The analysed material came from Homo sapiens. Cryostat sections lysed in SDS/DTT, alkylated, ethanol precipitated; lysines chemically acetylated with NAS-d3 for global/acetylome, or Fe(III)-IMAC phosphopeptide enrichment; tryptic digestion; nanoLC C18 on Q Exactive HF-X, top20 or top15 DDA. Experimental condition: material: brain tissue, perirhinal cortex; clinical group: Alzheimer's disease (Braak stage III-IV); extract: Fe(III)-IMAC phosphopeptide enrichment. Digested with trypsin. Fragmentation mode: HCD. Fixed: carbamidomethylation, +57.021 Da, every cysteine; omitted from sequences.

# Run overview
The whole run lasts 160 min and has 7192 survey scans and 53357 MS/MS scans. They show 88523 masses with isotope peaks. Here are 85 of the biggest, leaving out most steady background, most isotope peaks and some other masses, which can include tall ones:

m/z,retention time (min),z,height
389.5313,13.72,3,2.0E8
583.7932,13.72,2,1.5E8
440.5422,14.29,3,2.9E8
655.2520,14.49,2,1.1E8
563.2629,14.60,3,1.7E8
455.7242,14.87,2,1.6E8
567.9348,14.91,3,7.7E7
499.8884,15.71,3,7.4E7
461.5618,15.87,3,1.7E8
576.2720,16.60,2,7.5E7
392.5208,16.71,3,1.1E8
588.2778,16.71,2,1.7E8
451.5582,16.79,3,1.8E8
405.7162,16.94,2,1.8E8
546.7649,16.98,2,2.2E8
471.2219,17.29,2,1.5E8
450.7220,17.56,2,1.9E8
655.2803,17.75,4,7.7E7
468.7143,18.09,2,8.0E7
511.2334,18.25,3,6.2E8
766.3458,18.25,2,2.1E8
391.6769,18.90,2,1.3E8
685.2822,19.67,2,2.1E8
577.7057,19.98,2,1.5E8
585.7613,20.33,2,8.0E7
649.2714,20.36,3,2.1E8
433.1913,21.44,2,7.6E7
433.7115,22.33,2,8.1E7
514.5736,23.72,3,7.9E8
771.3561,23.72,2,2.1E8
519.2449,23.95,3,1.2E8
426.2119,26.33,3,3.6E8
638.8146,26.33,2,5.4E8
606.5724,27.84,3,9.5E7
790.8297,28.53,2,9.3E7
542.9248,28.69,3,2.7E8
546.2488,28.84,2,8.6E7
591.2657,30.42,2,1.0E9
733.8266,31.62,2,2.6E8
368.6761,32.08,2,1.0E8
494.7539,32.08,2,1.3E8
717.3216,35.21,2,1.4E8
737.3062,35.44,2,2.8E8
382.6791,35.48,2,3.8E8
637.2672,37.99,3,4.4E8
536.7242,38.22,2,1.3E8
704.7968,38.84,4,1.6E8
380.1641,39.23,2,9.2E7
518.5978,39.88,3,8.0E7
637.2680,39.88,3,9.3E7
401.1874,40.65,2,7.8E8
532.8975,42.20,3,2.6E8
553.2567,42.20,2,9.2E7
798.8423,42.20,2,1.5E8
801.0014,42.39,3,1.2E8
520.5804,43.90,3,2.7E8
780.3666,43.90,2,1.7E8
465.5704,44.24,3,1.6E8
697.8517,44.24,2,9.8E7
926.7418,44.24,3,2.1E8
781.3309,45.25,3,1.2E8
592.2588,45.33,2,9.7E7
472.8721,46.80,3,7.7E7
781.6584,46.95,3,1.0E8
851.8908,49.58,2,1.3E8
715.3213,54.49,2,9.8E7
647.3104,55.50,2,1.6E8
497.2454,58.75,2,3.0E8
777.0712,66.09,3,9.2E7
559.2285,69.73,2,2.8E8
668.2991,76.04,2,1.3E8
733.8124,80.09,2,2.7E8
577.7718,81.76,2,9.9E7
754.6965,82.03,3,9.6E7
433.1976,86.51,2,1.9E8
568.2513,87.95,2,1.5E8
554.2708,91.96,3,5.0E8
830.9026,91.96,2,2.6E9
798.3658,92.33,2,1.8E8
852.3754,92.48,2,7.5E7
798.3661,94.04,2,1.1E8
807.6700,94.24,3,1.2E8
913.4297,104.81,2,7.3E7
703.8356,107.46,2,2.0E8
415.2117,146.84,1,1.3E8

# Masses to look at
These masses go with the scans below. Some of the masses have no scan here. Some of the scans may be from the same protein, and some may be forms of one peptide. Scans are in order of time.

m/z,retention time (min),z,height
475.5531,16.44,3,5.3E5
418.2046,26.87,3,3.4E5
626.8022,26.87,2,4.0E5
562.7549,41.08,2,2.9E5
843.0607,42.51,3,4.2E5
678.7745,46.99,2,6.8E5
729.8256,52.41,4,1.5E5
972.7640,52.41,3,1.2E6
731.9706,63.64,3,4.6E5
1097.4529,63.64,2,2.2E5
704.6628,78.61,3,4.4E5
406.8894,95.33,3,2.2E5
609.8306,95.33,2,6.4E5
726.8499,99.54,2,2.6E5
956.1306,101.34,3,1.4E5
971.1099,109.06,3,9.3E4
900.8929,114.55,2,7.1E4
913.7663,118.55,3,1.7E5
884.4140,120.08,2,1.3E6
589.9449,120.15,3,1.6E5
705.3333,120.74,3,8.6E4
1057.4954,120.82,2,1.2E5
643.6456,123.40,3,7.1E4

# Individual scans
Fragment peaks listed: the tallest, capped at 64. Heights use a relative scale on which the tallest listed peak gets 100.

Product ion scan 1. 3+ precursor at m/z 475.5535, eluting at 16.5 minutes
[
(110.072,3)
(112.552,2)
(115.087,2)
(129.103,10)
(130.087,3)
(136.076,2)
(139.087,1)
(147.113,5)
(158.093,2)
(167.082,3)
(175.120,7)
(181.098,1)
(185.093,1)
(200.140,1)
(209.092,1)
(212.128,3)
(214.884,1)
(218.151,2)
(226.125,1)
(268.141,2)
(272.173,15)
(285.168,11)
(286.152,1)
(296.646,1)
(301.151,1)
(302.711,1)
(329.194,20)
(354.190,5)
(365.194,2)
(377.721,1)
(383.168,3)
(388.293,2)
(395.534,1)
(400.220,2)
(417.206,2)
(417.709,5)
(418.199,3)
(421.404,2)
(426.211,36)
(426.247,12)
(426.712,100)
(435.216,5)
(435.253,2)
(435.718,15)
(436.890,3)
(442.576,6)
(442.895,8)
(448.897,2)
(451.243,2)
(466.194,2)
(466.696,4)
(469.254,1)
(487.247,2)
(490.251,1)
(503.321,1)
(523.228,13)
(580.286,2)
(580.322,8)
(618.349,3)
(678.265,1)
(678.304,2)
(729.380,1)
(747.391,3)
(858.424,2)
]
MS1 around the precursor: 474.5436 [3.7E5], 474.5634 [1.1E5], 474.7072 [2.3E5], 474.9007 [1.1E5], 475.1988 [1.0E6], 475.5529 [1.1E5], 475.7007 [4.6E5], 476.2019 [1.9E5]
Sequence: unknown

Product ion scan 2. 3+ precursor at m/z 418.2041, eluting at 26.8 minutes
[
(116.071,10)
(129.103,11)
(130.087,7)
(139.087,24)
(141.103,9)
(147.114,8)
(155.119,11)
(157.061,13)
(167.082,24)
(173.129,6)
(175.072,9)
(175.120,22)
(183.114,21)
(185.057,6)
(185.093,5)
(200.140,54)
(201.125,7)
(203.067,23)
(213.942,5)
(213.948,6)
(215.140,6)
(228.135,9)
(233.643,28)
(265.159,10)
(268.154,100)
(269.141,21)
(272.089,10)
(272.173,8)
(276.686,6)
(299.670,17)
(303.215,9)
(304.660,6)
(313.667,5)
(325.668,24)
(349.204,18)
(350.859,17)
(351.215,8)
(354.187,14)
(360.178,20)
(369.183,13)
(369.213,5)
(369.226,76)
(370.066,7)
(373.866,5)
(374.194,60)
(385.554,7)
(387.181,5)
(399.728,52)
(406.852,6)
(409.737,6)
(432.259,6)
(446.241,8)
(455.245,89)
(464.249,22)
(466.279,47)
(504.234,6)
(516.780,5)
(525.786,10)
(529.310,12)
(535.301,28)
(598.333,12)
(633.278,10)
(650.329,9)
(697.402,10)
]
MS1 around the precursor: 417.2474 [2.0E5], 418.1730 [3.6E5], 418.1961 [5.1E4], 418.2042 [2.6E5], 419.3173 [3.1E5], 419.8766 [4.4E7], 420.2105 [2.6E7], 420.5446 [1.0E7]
Sequence: NLETVS[+79.9663]PERK (confident, 99%)
Protein: Nuclear protein MDM1 (MDM1, Q8TC05)
Annotation: a2 (200.14), y7-H3PO4^2 (399.73), y8-H3PO4^2 (464.25), y6-H3PO4^2 (349.20), y5-H3PO4^2 (299.67), y5-H3PO4 (598.33), y4 (529.31), y1-H2O (129.10), y4^2 (265.16), y6-H3PO4 (697.40), b2 (228.14), y2 (303.22), y1 (147.11), y1-NH3 (130.09), y8-H2O^2 (504.23), y3 (432.26)

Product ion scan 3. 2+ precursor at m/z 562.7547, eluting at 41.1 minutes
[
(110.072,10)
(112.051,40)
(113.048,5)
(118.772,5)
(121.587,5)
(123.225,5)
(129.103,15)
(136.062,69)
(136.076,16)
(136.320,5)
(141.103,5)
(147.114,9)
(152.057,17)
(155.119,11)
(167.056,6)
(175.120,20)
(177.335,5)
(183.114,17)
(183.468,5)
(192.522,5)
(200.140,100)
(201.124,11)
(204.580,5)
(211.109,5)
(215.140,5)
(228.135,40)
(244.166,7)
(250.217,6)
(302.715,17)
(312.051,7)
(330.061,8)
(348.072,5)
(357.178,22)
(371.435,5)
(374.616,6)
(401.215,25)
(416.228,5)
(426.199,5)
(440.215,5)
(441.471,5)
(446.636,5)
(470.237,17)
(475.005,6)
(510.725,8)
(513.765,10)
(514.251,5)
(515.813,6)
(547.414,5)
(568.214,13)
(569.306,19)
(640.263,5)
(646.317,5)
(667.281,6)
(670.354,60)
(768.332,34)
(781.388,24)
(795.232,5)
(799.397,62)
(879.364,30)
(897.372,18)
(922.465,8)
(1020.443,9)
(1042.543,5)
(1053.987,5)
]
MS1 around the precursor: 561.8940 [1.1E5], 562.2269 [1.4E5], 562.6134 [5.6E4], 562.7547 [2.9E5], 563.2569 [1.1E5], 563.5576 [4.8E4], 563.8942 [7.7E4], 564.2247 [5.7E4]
Compared with scan 2, the neutral mass is about 128.10 Da lighter. Recurring here: scan 2's b2. Shifted by that mass: scan 2's y2 to 175.12 (y1 here), y4 to 401.22 (y3 here).
Sequence: NLETVS[+79.9663]PER (confident, 99%)
Protein: Nuclear protein MDM1 (MDM1, Q8TC05)
Annotation: a2 (200.14), y7-H3PO4 (799.40), y6-H3PO4 (670.35), b2 (228.14), y6 (768.33), y7-H2O (879.36), y3 (401.22), b3 (357.18), y1 (175.12), y5-H3PO4 (569.31), y7 (897.37), int(TV-H2O) (183.11), y4-H3PO4 (470.24), y4 (568.21), int(TV) (201.12), parent-H3PO4^2 (513.77), y5 (667.28), b4-H2O (440.22), b2-NH3 (211.11)

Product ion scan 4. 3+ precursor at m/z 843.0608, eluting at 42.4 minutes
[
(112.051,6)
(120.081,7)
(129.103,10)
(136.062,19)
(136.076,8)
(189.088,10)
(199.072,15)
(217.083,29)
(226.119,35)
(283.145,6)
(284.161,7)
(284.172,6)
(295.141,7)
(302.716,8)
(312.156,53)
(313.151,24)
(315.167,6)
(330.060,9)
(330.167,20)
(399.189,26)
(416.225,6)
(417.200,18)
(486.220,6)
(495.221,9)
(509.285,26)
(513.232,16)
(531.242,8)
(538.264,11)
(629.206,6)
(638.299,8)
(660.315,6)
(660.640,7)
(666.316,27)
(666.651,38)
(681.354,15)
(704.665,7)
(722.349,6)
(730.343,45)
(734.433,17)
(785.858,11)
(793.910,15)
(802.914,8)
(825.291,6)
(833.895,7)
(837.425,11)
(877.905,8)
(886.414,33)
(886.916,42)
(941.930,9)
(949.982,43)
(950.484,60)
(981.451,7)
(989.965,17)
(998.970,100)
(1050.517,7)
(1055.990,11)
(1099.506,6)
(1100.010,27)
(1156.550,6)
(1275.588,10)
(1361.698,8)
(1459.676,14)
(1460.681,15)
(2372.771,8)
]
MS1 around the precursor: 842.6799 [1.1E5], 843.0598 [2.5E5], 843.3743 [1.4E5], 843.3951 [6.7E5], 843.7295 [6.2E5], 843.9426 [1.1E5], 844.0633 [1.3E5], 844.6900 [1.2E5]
Sequence: DTLSNPQSPQPSPYNS[+79.9663]PKPQHK (confident, 99%)
Protein: E3 ubiquitin-protein ligase NEDD4-like (NEDD4L, Q96PU5)
Annotation: y17^2 (998.97), y17-H3PO4^2 isotope (950.48), b3-H2O (312.16), y12^2 (730.34), y17-H3PO4^2 (949.98), y15^2 isotope (886.92), int(PQ) (226.12), y15^2 (886.41), b2 (217.08), b4-H2O (399.19), y4 (509.29), int(PQS) (313.15), b3 (330.17), b4 (417.20), y6 (734.43), y17-H2O^2 (989.97), b5-H2O (513.23), y12-H3PO4^2 (681.35), b2-H2O (199.07), y14-H3PO4^2 (793.91), y12 isotope (1460.68), y12 (1459.68), y13-NH3^2 (785.86), y15-H3PO4^2 (837.43), y18^2 (1055.99), int(PQSPQ) (538.26), y10 (1275.59), y1-H2O (129.10), a2 (189.09), y16-NH3^2 (941.93), y10^2 (638.30), immonium Y (136.08), b5 (531.24), y15-NH3^2 (877.91), y12-H3PO4 (1361.70), y19-H3PO4^2 (1050.52), int(PQS-H2O) (295.14), y14-H2O^2 (833.90), y2 (284.17), y19^2 (1099.51), int(LSN) (315.17)

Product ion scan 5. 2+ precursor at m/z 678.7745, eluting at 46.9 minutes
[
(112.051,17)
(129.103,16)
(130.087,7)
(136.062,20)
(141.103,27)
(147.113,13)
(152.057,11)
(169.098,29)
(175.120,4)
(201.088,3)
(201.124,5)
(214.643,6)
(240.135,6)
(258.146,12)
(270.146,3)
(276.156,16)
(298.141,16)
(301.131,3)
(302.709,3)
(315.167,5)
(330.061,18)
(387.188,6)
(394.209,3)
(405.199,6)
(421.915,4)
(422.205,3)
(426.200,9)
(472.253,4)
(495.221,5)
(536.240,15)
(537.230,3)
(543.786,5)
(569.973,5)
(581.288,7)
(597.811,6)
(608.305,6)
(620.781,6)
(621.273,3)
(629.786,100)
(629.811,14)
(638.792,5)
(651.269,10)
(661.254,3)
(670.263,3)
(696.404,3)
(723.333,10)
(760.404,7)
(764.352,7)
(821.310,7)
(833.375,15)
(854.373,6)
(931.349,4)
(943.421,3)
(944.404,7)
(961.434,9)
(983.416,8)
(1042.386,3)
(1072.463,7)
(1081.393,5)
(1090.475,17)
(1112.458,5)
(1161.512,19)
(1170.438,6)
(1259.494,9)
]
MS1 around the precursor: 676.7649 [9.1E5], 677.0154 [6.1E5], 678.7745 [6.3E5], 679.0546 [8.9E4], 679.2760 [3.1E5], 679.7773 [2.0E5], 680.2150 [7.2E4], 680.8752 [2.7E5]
Sequence: unidentified

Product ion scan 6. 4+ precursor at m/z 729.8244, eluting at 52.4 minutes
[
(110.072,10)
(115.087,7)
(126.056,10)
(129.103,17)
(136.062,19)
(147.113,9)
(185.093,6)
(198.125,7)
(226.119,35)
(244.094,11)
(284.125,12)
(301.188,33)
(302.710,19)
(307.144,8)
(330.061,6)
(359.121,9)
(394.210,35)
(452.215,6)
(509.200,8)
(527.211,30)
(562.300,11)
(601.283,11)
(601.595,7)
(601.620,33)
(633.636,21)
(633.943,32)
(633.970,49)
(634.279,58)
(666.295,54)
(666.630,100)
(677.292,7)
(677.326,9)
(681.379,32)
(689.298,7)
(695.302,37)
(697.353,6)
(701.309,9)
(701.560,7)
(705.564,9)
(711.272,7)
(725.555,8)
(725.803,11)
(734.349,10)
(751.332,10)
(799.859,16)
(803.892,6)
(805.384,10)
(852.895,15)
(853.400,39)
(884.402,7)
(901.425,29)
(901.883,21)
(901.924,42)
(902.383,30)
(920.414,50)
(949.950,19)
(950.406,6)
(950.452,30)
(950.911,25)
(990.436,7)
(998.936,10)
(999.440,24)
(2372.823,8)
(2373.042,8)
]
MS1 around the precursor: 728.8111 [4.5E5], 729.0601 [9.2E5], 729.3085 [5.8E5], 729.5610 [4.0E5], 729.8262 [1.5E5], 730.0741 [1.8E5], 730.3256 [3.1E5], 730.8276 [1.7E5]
Sequence: PQPAPADGADPPPAEEPEARPDGEGS[+79.9663]PGK (fairly confident, 90%)
Protein: Breakpoint cluster region protein (BCR, P11274)
Annotation: y19^3 isotope (666.63), y18^3 isotope (634.28), y19^3 (666.30), b10 (920.41), y18-H3PO4^2 isotope (901.92), b4 (394.21), b2 (226.12), y3 (301.19), y18^3 (633.94), int(PADGAD) (527.21), y19-H3PO4^2 isotope (950.45), y17^2 isotope (902.38), y18-H3PO4^2 (901.43), y17^2 (901.88), y19-H3PO4^2 (949.95), y1-H2O (129.10), y17-H3PO4^2 (852.90), int(PAD) (284.13), b6 (562.30), int(ADG) (244.09), b9 (805.38), y19^2 (998.94), b8 (734.35), b7 (677.33), y1 (147.11), int(DGAD) (359.12), y28^4 (705.56), y17^3 (601.60), a2 (198.13), y7 (711.27), y18^2 (950.41), int(PAPAD) (452.22)

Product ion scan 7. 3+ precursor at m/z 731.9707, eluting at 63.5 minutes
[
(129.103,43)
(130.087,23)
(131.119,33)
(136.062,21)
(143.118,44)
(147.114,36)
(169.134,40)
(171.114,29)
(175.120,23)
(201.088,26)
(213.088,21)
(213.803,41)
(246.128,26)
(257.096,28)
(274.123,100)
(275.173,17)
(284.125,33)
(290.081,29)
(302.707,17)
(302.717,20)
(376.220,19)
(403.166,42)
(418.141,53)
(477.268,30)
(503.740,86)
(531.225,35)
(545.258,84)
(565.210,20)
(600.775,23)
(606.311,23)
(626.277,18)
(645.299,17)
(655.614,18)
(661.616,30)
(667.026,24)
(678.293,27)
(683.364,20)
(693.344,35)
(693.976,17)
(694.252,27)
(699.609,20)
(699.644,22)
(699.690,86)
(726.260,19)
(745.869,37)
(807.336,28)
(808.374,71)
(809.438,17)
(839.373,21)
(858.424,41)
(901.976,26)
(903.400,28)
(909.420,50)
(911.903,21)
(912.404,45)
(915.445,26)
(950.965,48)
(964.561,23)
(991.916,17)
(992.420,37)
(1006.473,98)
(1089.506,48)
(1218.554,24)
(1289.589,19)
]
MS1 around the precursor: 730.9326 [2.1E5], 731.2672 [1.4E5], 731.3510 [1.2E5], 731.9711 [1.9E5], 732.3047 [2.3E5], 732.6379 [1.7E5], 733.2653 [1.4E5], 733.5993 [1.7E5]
Sequence: ICEQFEAET[+79.9663]PTDSETTQK (confident, 99%)
Protein: Peroxisomal biogenesis factor 19 (PEX19, P40855)
Annotation: b2 (274.12), y9 (1006.47), y9^2 (503.74), y10-H3PO4^2 (545.26), y7 (808.37), int(CEQ) (418.14), y8 (909.42), y10-H3PO4 (1089.51), y16-H3PO4^2 isotope (912.40), y1-H2O (129.10), b3 (403.17), y17-H3PO4^2 isotope (992.42), y1 (147.11), b4 (531.23), y6 (693.34), y4 (477.27), int(CE) (290.08), b6 (807.34), b5 (678.29), a2 (246.13), int(EA) (201.09), y11-H3PO4 (1218.55), y5 (606.31), y1-NH3 (130.09), y16-H3PO4^2 (911.90), int(CEQF) (565.21), y12-H3PO4 (1289.59), y3 (376.22), y12-H3PO4^2 (645.30), y2 (275.17), y17-H3PO4^2 (991.92)

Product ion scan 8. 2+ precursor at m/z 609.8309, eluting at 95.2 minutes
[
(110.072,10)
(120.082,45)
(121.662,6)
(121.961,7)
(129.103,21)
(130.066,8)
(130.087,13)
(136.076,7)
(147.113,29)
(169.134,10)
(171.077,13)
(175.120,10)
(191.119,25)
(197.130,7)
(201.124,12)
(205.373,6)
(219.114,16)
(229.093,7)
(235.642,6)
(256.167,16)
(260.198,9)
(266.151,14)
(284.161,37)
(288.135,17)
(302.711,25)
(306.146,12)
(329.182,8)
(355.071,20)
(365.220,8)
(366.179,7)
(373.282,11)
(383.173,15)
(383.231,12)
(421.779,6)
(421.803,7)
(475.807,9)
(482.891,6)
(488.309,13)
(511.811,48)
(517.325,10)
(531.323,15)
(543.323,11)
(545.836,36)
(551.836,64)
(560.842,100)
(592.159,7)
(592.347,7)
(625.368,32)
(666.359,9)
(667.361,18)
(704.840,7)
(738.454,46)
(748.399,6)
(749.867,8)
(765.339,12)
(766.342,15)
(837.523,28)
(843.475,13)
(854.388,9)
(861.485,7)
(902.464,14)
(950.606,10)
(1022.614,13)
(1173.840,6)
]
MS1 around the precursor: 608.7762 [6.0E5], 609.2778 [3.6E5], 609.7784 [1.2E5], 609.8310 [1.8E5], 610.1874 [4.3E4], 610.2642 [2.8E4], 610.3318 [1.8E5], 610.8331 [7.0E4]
Sequence: ST[+79.9663]LVLHDLLK (fairly confident, 85%); else S[+79.9663]TLVLHDLLK (doubtful, 10%)
The fragments leave the site open.
Protein: Breakpoint cluster region protein (BCR, P11274) (or a close relative)
Annotation (top candidate): parent-H3PO4^2 (560.84), y6 (738.45), b3-H3PO4 (284.16), y5 (625.37), y1 (147.11), y7 (837.52), y1-H2O (129.10), b2-H3PO4 (171.08), y4 (488.31), y1-NH3 (130.09), b4-H3PO4 (383.23), y3 (373.28), y9-H3PO4^2 (517.33), immonium H (110.07), y8 (950.61), y2 (260.20), y8^2 (475.81), b8-H3PO4 (861.49), b6^2 (366.18), b7-H3PO4 (748.40)

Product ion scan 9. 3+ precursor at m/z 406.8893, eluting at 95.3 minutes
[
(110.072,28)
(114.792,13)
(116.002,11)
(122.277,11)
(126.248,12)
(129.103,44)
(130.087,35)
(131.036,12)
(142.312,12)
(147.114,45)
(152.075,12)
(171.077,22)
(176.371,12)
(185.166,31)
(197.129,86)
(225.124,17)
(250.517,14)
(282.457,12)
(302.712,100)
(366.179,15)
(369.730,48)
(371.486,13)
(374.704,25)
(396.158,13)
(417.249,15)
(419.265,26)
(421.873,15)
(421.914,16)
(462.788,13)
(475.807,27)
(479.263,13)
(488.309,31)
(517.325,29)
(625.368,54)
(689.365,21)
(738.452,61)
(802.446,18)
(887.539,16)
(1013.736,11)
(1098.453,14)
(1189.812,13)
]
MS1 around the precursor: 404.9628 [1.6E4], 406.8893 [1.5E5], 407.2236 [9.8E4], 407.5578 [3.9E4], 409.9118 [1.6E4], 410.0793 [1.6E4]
The same neutral mass as scan 8, at another charge and at about the same time. The peaks in common include scan 8's b6^2, y1, y4, y5, y6 and y8^2.
Sequence: ST[+79.9663]LVLHDLLK (leaning, 75%); else S[+79.9663]TLVLHDLLK (doubtful, 25%)
The fragments leave the site open.
Protein: Breakpoint cluster region protein (BCR, P11274) (or a close relative)
Annotation (top candidate): y6 (738.45), y5 (625.37), y6^2 (369.73), y1 (147.11), y1-H2O (129.10), y1-NH3 (130.09), y4 (488.31), y9-H3PO4^2 (517.33), immonium H (110.07), y8^2 (475.81), y7^2 (419.27), b7-H3PO4^2 (374.70), b2-H3PO4 (171.08), b6^2 (366.18), int(LHDL) (479.26)

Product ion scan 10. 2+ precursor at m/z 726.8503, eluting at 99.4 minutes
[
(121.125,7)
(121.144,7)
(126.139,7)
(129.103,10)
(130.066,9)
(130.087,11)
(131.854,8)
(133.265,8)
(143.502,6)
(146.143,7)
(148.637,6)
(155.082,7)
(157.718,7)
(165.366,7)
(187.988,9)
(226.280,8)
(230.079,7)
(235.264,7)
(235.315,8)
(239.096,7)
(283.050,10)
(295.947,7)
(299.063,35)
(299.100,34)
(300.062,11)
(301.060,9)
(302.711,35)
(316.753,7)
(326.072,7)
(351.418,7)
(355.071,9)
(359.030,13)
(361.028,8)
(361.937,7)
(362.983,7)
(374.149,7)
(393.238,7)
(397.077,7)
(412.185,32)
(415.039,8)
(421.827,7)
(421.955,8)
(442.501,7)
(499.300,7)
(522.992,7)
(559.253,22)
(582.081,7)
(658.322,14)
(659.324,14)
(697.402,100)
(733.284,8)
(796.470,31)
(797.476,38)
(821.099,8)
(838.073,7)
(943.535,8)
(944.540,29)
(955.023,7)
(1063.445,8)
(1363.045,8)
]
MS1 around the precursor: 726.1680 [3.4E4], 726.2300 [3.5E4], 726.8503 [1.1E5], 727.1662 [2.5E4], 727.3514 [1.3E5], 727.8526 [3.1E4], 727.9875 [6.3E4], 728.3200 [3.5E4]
Sequence: DNS[+79.9663]LFVPTPVQR (confident, 99%)
Protein: Phytanoyl-CoA dioxygenase domain-containing protein 1 (PHYHD1, Q5SRE7)
Annotation: y6 (697.40), b3-H3PO4 (299.10), b4-H3PO4 (412.19), y7 (796.47), b5-H3PO4 (559.25), b6-H3PO4 (658.32), y8 (943.54), b3 (397.08), y4 (499.30), b2 (230.08)

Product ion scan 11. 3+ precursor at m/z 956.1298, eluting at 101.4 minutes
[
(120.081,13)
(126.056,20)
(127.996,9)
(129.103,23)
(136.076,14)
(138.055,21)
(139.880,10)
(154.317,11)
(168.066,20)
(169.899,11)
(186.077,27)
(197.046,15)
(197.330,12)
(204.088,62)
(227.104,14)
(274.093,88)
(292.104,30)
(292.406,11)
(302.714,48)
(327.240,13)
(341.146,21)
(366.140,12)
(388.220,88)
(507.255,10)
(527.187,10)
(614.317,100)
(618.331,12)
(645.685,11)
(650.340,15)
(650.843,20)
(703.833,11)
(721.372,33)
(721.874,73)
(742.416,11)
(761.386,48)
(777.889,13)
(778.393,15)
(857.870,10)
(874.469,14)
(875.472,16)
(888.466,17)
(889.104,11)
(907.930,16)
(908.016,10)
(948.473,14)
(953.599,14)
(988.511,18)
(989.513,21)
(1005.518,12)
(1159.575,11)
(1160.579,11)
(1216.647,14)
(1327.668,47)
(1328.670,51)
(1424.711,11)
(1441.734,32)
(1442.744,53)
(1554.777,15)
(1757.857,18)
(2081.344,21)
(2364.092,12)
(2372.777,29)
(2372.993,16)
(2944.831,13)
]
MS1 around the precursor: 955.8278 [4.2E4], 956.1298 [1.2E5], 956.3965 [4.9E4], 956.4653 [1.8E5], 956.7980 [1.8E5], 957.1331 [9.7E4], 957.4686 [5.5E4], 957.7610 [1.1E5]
Sequence: KVVGSM[+15.9949]PTAGSAGS[+79.9663]VPENLNLFPEPGSK (tentative, 45%); else KVVGSM[+15.9949]PTAGS[+79.9663]AGSVPENLNLFPEPGSK (doubtful, 20%); else KVVGSM[+15.9949]PT[+79.9663]AGSAGSVPENLNLFPEPGSK (doubtful, 20%)
The fragments leave the site open.
Protein: Stromal membrane-associated protein 2 (SMAP2, Q8WU79)
Annotation (top candidate): y6 (614.32), y4 (388.22), y13 isotope (1442.74), b15-H3PO4 isotope (1328.67), y7 (761.39), b15-H3PO4 (1327.67), y13^2 (721.37), y13 (1441.73), y1-H2O (129.10), int(PEN) (341.15), y9 isotope (989.51), y9 (988.51), y8 (874.47), b3 (327.24), immonium F (120.08), b6 (618.33), b13 isotope (1160.58), b13 (1159.58), b11-H2O^2 (507.26)

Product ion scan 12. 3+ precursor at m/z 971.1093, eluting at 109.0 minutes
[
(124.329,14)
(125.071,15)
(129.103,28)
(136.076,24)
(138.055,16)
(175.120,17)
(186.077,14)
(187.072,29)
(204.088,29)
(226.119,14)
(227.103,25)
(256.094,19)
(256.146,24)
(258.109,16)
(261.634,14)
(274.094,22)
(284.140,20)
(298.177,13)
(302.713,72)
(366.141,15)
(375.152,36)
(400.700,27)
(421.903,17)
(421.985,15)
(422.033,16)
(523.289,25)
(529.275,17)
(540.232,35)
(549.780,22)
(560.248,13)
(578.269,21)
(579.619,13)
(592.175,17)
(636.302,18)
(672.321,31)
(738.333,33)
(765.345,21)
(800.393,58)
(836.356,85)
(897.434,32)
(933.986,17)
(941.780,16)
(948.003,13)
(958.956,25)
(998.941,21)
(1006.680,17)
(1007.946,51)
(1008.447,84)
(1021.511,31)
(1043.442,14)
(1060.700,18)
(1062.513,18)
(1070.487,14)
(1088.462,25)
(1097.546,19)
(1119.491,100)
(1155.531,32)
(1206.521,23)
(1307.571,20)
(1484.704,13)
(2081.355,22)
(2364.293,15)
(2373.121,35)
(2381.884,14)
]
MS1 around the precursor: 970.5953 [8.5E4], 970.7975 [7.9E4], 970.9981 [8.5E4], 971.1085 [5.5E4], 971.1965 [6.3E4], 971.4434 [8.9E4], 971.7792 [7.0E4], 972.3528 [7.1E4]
Sequence: DSATPLSPQPPSEEPATSPWPAEQS[+79.9663]PK (fairly confident, 90%)
Protein: Signal peptide peptidase-like 2B (SPPL2B, Q8TCT7)
Annotation: y9 (1119.49), y7 (836.36), y18^2 isotope (1008.45), y18^2 (1007.95), b4 (375.15), int(PPSEE) (540.23), y13^2 (738.33), b9 (897.43), y9-H3PO4 (1021.51), b7 (672.32), y1-H2O (129.10), int(PLSPQ) (523.29), y18-H3PO4^2 (958.96), y10 (1206.52), y18-H2O^2 (998.94), y11 (1307.57), b3-H2O (256.09), int(PQPPSE) (636.30), int(PLS) (298.18), y9^2 (560.25)

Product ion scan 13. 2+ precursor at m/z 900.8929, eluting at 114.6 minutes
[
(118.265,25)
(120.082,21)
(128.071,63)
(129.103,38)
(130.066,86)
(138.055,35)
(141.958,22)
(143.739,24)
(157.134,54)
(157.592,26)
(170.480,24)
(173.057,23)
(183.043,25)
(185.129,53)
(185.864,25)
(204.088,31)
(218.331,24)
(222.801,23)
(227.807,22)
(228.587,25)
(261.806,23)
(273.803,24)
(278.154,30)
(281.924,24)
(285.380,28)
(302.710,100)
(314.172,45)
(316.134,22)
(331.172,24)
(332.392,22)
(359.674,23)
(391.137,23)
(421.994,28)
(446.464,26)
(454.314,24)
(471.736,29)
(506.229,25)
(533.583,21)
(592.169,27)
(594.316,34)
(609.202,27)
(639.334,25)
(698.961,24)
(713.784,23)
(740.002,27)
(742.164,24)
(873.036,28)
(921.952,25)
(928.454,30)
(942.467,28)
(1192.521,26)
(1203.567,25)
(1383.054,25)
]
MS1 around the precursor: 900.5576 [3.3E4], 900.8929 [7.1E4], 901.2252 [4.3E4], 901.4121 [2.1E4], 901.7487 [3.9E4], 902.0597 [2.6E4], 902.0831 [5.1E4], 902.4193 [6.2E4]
Sequence: none found

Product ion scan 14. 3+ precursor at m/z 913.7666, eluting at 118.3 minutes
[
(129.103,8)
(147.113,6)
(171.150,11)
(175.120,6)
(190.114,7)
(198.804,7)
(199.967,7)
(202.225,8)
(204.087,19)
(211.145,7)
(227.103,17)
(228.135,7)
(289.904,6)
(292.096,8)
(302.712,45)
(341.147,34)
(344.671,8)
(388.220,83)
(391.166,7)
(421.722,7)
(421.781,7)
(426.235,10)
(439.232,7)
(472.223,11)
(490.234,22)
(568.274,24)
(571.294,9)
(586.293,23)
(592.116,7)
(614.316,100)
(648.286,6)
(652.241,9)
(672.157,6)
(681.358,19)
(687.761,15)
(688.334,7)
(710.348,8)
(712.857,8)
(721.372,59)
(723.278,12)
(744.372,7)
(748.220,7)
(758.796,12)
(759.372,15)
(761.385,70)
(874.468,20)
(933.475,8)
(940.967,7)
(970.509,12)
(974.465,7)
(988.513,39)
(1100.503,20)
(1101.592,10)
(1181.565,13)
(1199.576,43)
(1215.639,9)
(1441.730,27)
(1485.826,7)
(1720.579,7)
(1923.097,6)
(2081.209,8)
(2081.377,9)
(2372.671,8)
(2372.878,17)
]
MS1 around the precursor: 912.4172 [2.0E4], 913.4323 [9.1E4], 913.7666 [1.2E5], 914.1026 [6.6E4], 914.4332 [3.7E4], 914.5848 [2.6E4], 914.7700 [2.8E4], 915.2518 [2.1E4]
Sequence: VVGSM[+15.9949]PTAGSAGS[+79.9663]VPENLNLFPEPGSK via the M+1 peak (fairly confident, 90%); else VVGSM[+15.9949]PTAGS[+79.9663]AGSVPENLNLFPEPGSK via the M+1 peak (doubtful, 10%)
The fragments leave the site open.
Protein: Stromal membrane-associated protein 2 (SMAP2, Q8WU79)
Annotation (top candidate): y6 (614.32), y4 (388.22), y7 (761.39), y13^2 (721.37), b14-H3PO4 (1199.58), y9 (988.51), int(PEN) (341.15), y13 (1441.73), int(PENLN) (568.27), b5 (490.23), y8 (874.47), b13-H3PO4 (1100.50), int(PENLNL) (681.36), int(PE) (227.10), b8 (759.37), y9-H2O (970.51), a2 (171.15), b5-H2O (472.22), y10 (1101.59), b5-CH4SO (426.24), y11 (1215.64), int(GSM[+15.9949]) (292.10), y1-H2O (129.10), y13-NH3^2 (712.86), int(NL) (228.14), b11 (974.47), int(VGSM[+15.9949]) (391.17), b7 (688.33), y1 (147.11)

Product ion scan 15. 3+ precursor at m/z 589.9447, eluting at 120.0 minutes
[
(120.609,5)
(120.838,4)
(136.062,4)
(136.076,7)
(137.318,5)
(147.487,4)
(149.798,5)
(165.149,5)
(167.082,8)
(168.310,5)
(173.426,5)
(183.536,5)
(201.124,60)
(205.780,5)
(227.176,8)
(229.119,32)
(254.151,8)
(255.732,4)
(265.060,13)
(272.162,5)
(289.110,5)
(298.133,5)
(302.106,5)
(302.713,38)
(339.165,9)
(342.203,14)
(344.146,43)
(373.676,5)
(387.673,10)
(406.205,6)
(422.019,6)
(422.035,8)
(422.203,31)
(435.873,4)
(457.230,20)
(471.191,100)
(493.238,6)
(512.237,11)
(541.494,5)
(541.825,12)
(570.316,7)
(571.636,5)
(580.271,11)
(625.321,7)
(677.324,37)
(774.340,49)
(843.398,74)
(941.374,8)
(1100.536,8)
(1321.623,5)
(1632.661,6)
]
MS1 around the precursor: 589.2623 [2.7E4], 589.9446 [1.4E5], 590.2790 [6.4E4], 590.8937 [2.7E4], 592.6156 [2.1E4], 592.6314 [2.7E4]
Sequence: DLDLLASVPS[+79.9663]PSSSGSR (confident, 99%)
Protein: Stromal membrane-associated protein 2 (SMAP2, Q8WU79)
Annotation: y9^2 (471.19), y9-H3PO4 (843.40), a2 (201.12), b3 (344.15), y7 (677.32), b2 (229.12), y9-H3PO4^2 (422.20), b4 (457.23), int(LDL) (342.20), int(PS[+79.9663]) (265.06), y6 (580.27), y7^2 (339.17), y9 (941.37), int(LL) (227.18), y12-H3PO4 (1100.54), int(LAS-H2O) (254.15), b5 (570.32), y5 (493.24), y4 (406.21), int(LAS) (272.16), y8-H3PO4^2 (373.68)

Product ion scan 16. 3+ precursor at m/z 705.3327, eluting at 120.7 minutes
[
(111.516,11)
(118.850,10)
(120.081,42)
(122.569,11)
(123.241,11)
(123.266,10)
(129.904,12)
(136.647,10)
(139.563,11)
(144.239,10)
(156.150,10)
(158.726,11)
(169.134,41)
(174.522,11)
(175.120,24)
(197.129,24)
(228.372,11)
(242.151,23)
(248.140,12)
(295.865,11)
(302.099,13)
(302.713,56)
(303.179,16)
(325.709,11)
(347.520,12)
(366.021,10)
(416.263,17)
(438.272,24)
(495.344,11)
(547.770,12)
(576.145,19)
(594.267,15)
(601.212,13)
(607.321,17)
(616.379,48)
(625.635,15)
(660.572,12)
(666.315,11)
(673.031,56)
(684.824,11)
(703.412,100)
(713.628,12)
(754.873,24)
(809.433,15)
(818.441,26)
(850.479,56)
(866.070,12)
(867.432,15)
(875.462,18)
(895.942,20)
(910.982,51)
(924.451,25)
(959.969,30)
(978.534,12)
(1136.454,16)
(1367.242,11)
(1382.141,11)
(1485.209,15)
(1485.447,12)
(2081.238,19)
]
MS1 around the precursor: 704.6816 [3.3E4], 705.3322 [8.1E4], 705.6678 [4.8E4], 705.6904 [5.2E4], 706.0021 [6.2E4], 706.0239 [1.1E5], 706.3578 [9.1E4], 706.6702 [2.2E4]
Sequence: LQIT[+79.9663]PDSN[+0.9840]GEQFSSLIQR (fairly confident, 90%)
Protein: E3 ubiquitin-protein ligase NEDD4-like (NEDD4L, Q96PU5)
Annotation: y6 (703.41), y7 (850.48), y5 (616.38), immonium F (120.08), b4-H3PO4 (438.27), y1 (175.12), b2 (242.15), y3 (416.26), b10 (1136.45), y2 (303.18), int(PDSN[+0.9840]GE) (601.21), int(N[+0.9840]GE) (302.10), y8 (978.53)

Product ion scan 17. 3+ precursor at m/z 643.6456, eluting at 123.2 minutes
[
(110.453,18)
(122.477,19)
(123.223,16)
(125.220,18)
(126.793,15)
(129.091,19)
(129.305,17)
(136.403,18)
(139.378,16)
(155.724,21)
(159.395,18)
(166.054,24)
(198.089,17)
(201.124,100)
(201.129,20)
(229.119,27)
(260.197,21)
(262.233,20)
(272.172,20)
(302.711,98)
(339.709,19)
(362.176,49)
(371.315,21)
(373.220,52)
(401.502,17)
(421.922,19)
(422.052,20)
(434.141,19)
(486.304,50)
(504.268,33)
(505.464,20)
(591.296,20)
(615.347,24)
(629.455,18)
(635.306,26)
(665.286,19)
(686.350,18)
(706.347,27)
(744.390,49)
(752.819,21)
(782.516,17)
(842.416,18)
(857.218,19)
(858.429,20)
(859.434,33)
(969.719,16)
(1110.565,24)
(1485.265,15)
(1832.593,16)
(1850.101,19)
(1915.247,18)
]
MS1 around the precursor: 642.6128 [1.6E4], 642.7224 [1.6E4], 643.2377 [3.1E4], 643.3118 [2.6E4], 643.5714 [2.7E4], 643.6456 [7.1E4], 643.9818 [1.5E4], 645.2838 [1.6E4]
Sequence: ISQNFLS[+79.9663]SINEEITPR via the M+1 peak (leaning, 65%); else ISQNFLSS[+79.9663]INEEITPR via the M+1 peak (doubtful, 30%)
The fragments leave the site open.
Protein: Breakpoint cluster region protein (BCR, P11274)
Annotation (top candidate): b2 (201.12), y3 (373.22), y4 (486.30), y6 (744.39), b8-H3PO4 (859.43), y5 (615.35), y2 (272.17), y7 (858.43), b6-NH3 (686.35)

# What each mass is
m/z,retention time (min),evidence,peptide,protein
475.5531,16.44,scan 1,unlabelled,-
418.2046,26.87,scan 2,NLETVS[+79.9663]PERK,MDM1
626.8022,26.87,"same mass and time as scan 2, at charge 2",NLETVS[+79.9663]PERK,MDM1
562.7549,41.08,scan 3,NLETVS[+79.9663]PER,MDM1
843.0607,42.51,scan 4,DTLSNPQSPQPSPYNS[+79.9663]PKPQHK,NEDD4L
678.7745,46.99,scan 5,unlabelled,-
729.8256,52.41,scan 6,PQPAPADGADPPPAEEPEARPDGEGS[+79.9663]PGK,BCR
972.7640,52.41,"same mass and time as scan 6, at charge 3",PQPAPADGADPPPAEEPEARPDGEGS[+79.9663]PGK,BCR
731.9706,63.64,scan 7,ICEQFEAET[+79.9663]PTDSETTQK,PEX19
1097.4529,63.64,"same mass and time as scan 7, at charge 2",ICEQFEAET[+79.9663]PTDSETTQK,PEX19
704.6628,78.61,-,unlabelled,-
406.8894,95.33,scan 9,ST[+79.9663]LVLHDLLK (site uncertain),BCR (or a close relative)
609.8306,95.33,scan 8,ST[+79.9663]LVLHDLLK (site uncertain),BCR (or a close relative)
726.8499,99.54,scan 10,DNS[+79.9663]LFVPTPVQR,PHYHD1
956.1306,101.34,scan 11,KVVGSM[+15.9949]PTAGSAGS[+79.9663]VPENLNLFPEPGSK (site uncertain),SMAP2
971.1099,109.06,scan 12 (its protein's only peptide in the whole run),DSATPLSPQPPSEEPATSPWPAEQS[+79.9663]PK,SPPL2B (rests on one peptide)
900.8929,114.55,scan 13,unlabelled,-
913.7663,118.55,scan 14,VVGSM[+15.9949]PTAGSAGS[+79.9663]VPENLNLFPEPGSK via the M+1 peak (site uncertain),SMAP2
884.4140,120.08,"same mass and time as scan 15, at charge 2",DLDLLASVPS[+79.9663]PSSSGSR,SMAP2
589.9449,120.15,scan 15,DLDLLASVPS[+79.9663]PSSSGSR,SMAP2
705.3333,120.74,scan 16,LQIT[+79.9663]PDSN[+0.9840]GEQFSSLIQR,NEDD4L
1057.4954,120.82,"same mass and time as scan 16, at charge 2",LQIT[+79.9663]PDSN[+0.9840]GEQFSSLIQR,NEDD4L
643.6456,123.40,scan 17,ISQNFLS[+79.9663]SINEEITPR via the M+1 peak (site uncertain),BCR

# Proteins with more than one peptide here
- Scans 2 and 3: 2 peptides of Nuclear protein MDM1 (MDM1, Q8TC05). These scans cover residues 258-267 of its 714 residues.
- Scans 4 and 16: 2 peptides of E3 ubiquitin-protein ligase NEDD4-like (NEDD4L, Q96PU5). These scans cover residues 315-332 and 472-493 of its 975 residues.
- Scans 6, 8, 9 and 17: 3 peptides of Breakpoint cluster region protein (BCR, P11274). These scans cover residues 97-125, 653-662 and 680-695 of its 1271 residues. 1 of the peptides could also come from a close relative.
- Scans 11, 14 and 15: 3 peptides of Stromal membrane-associated protein 2 (SMAP2, Q8WU79). These scans cover residues 210-254 of its 429 residues.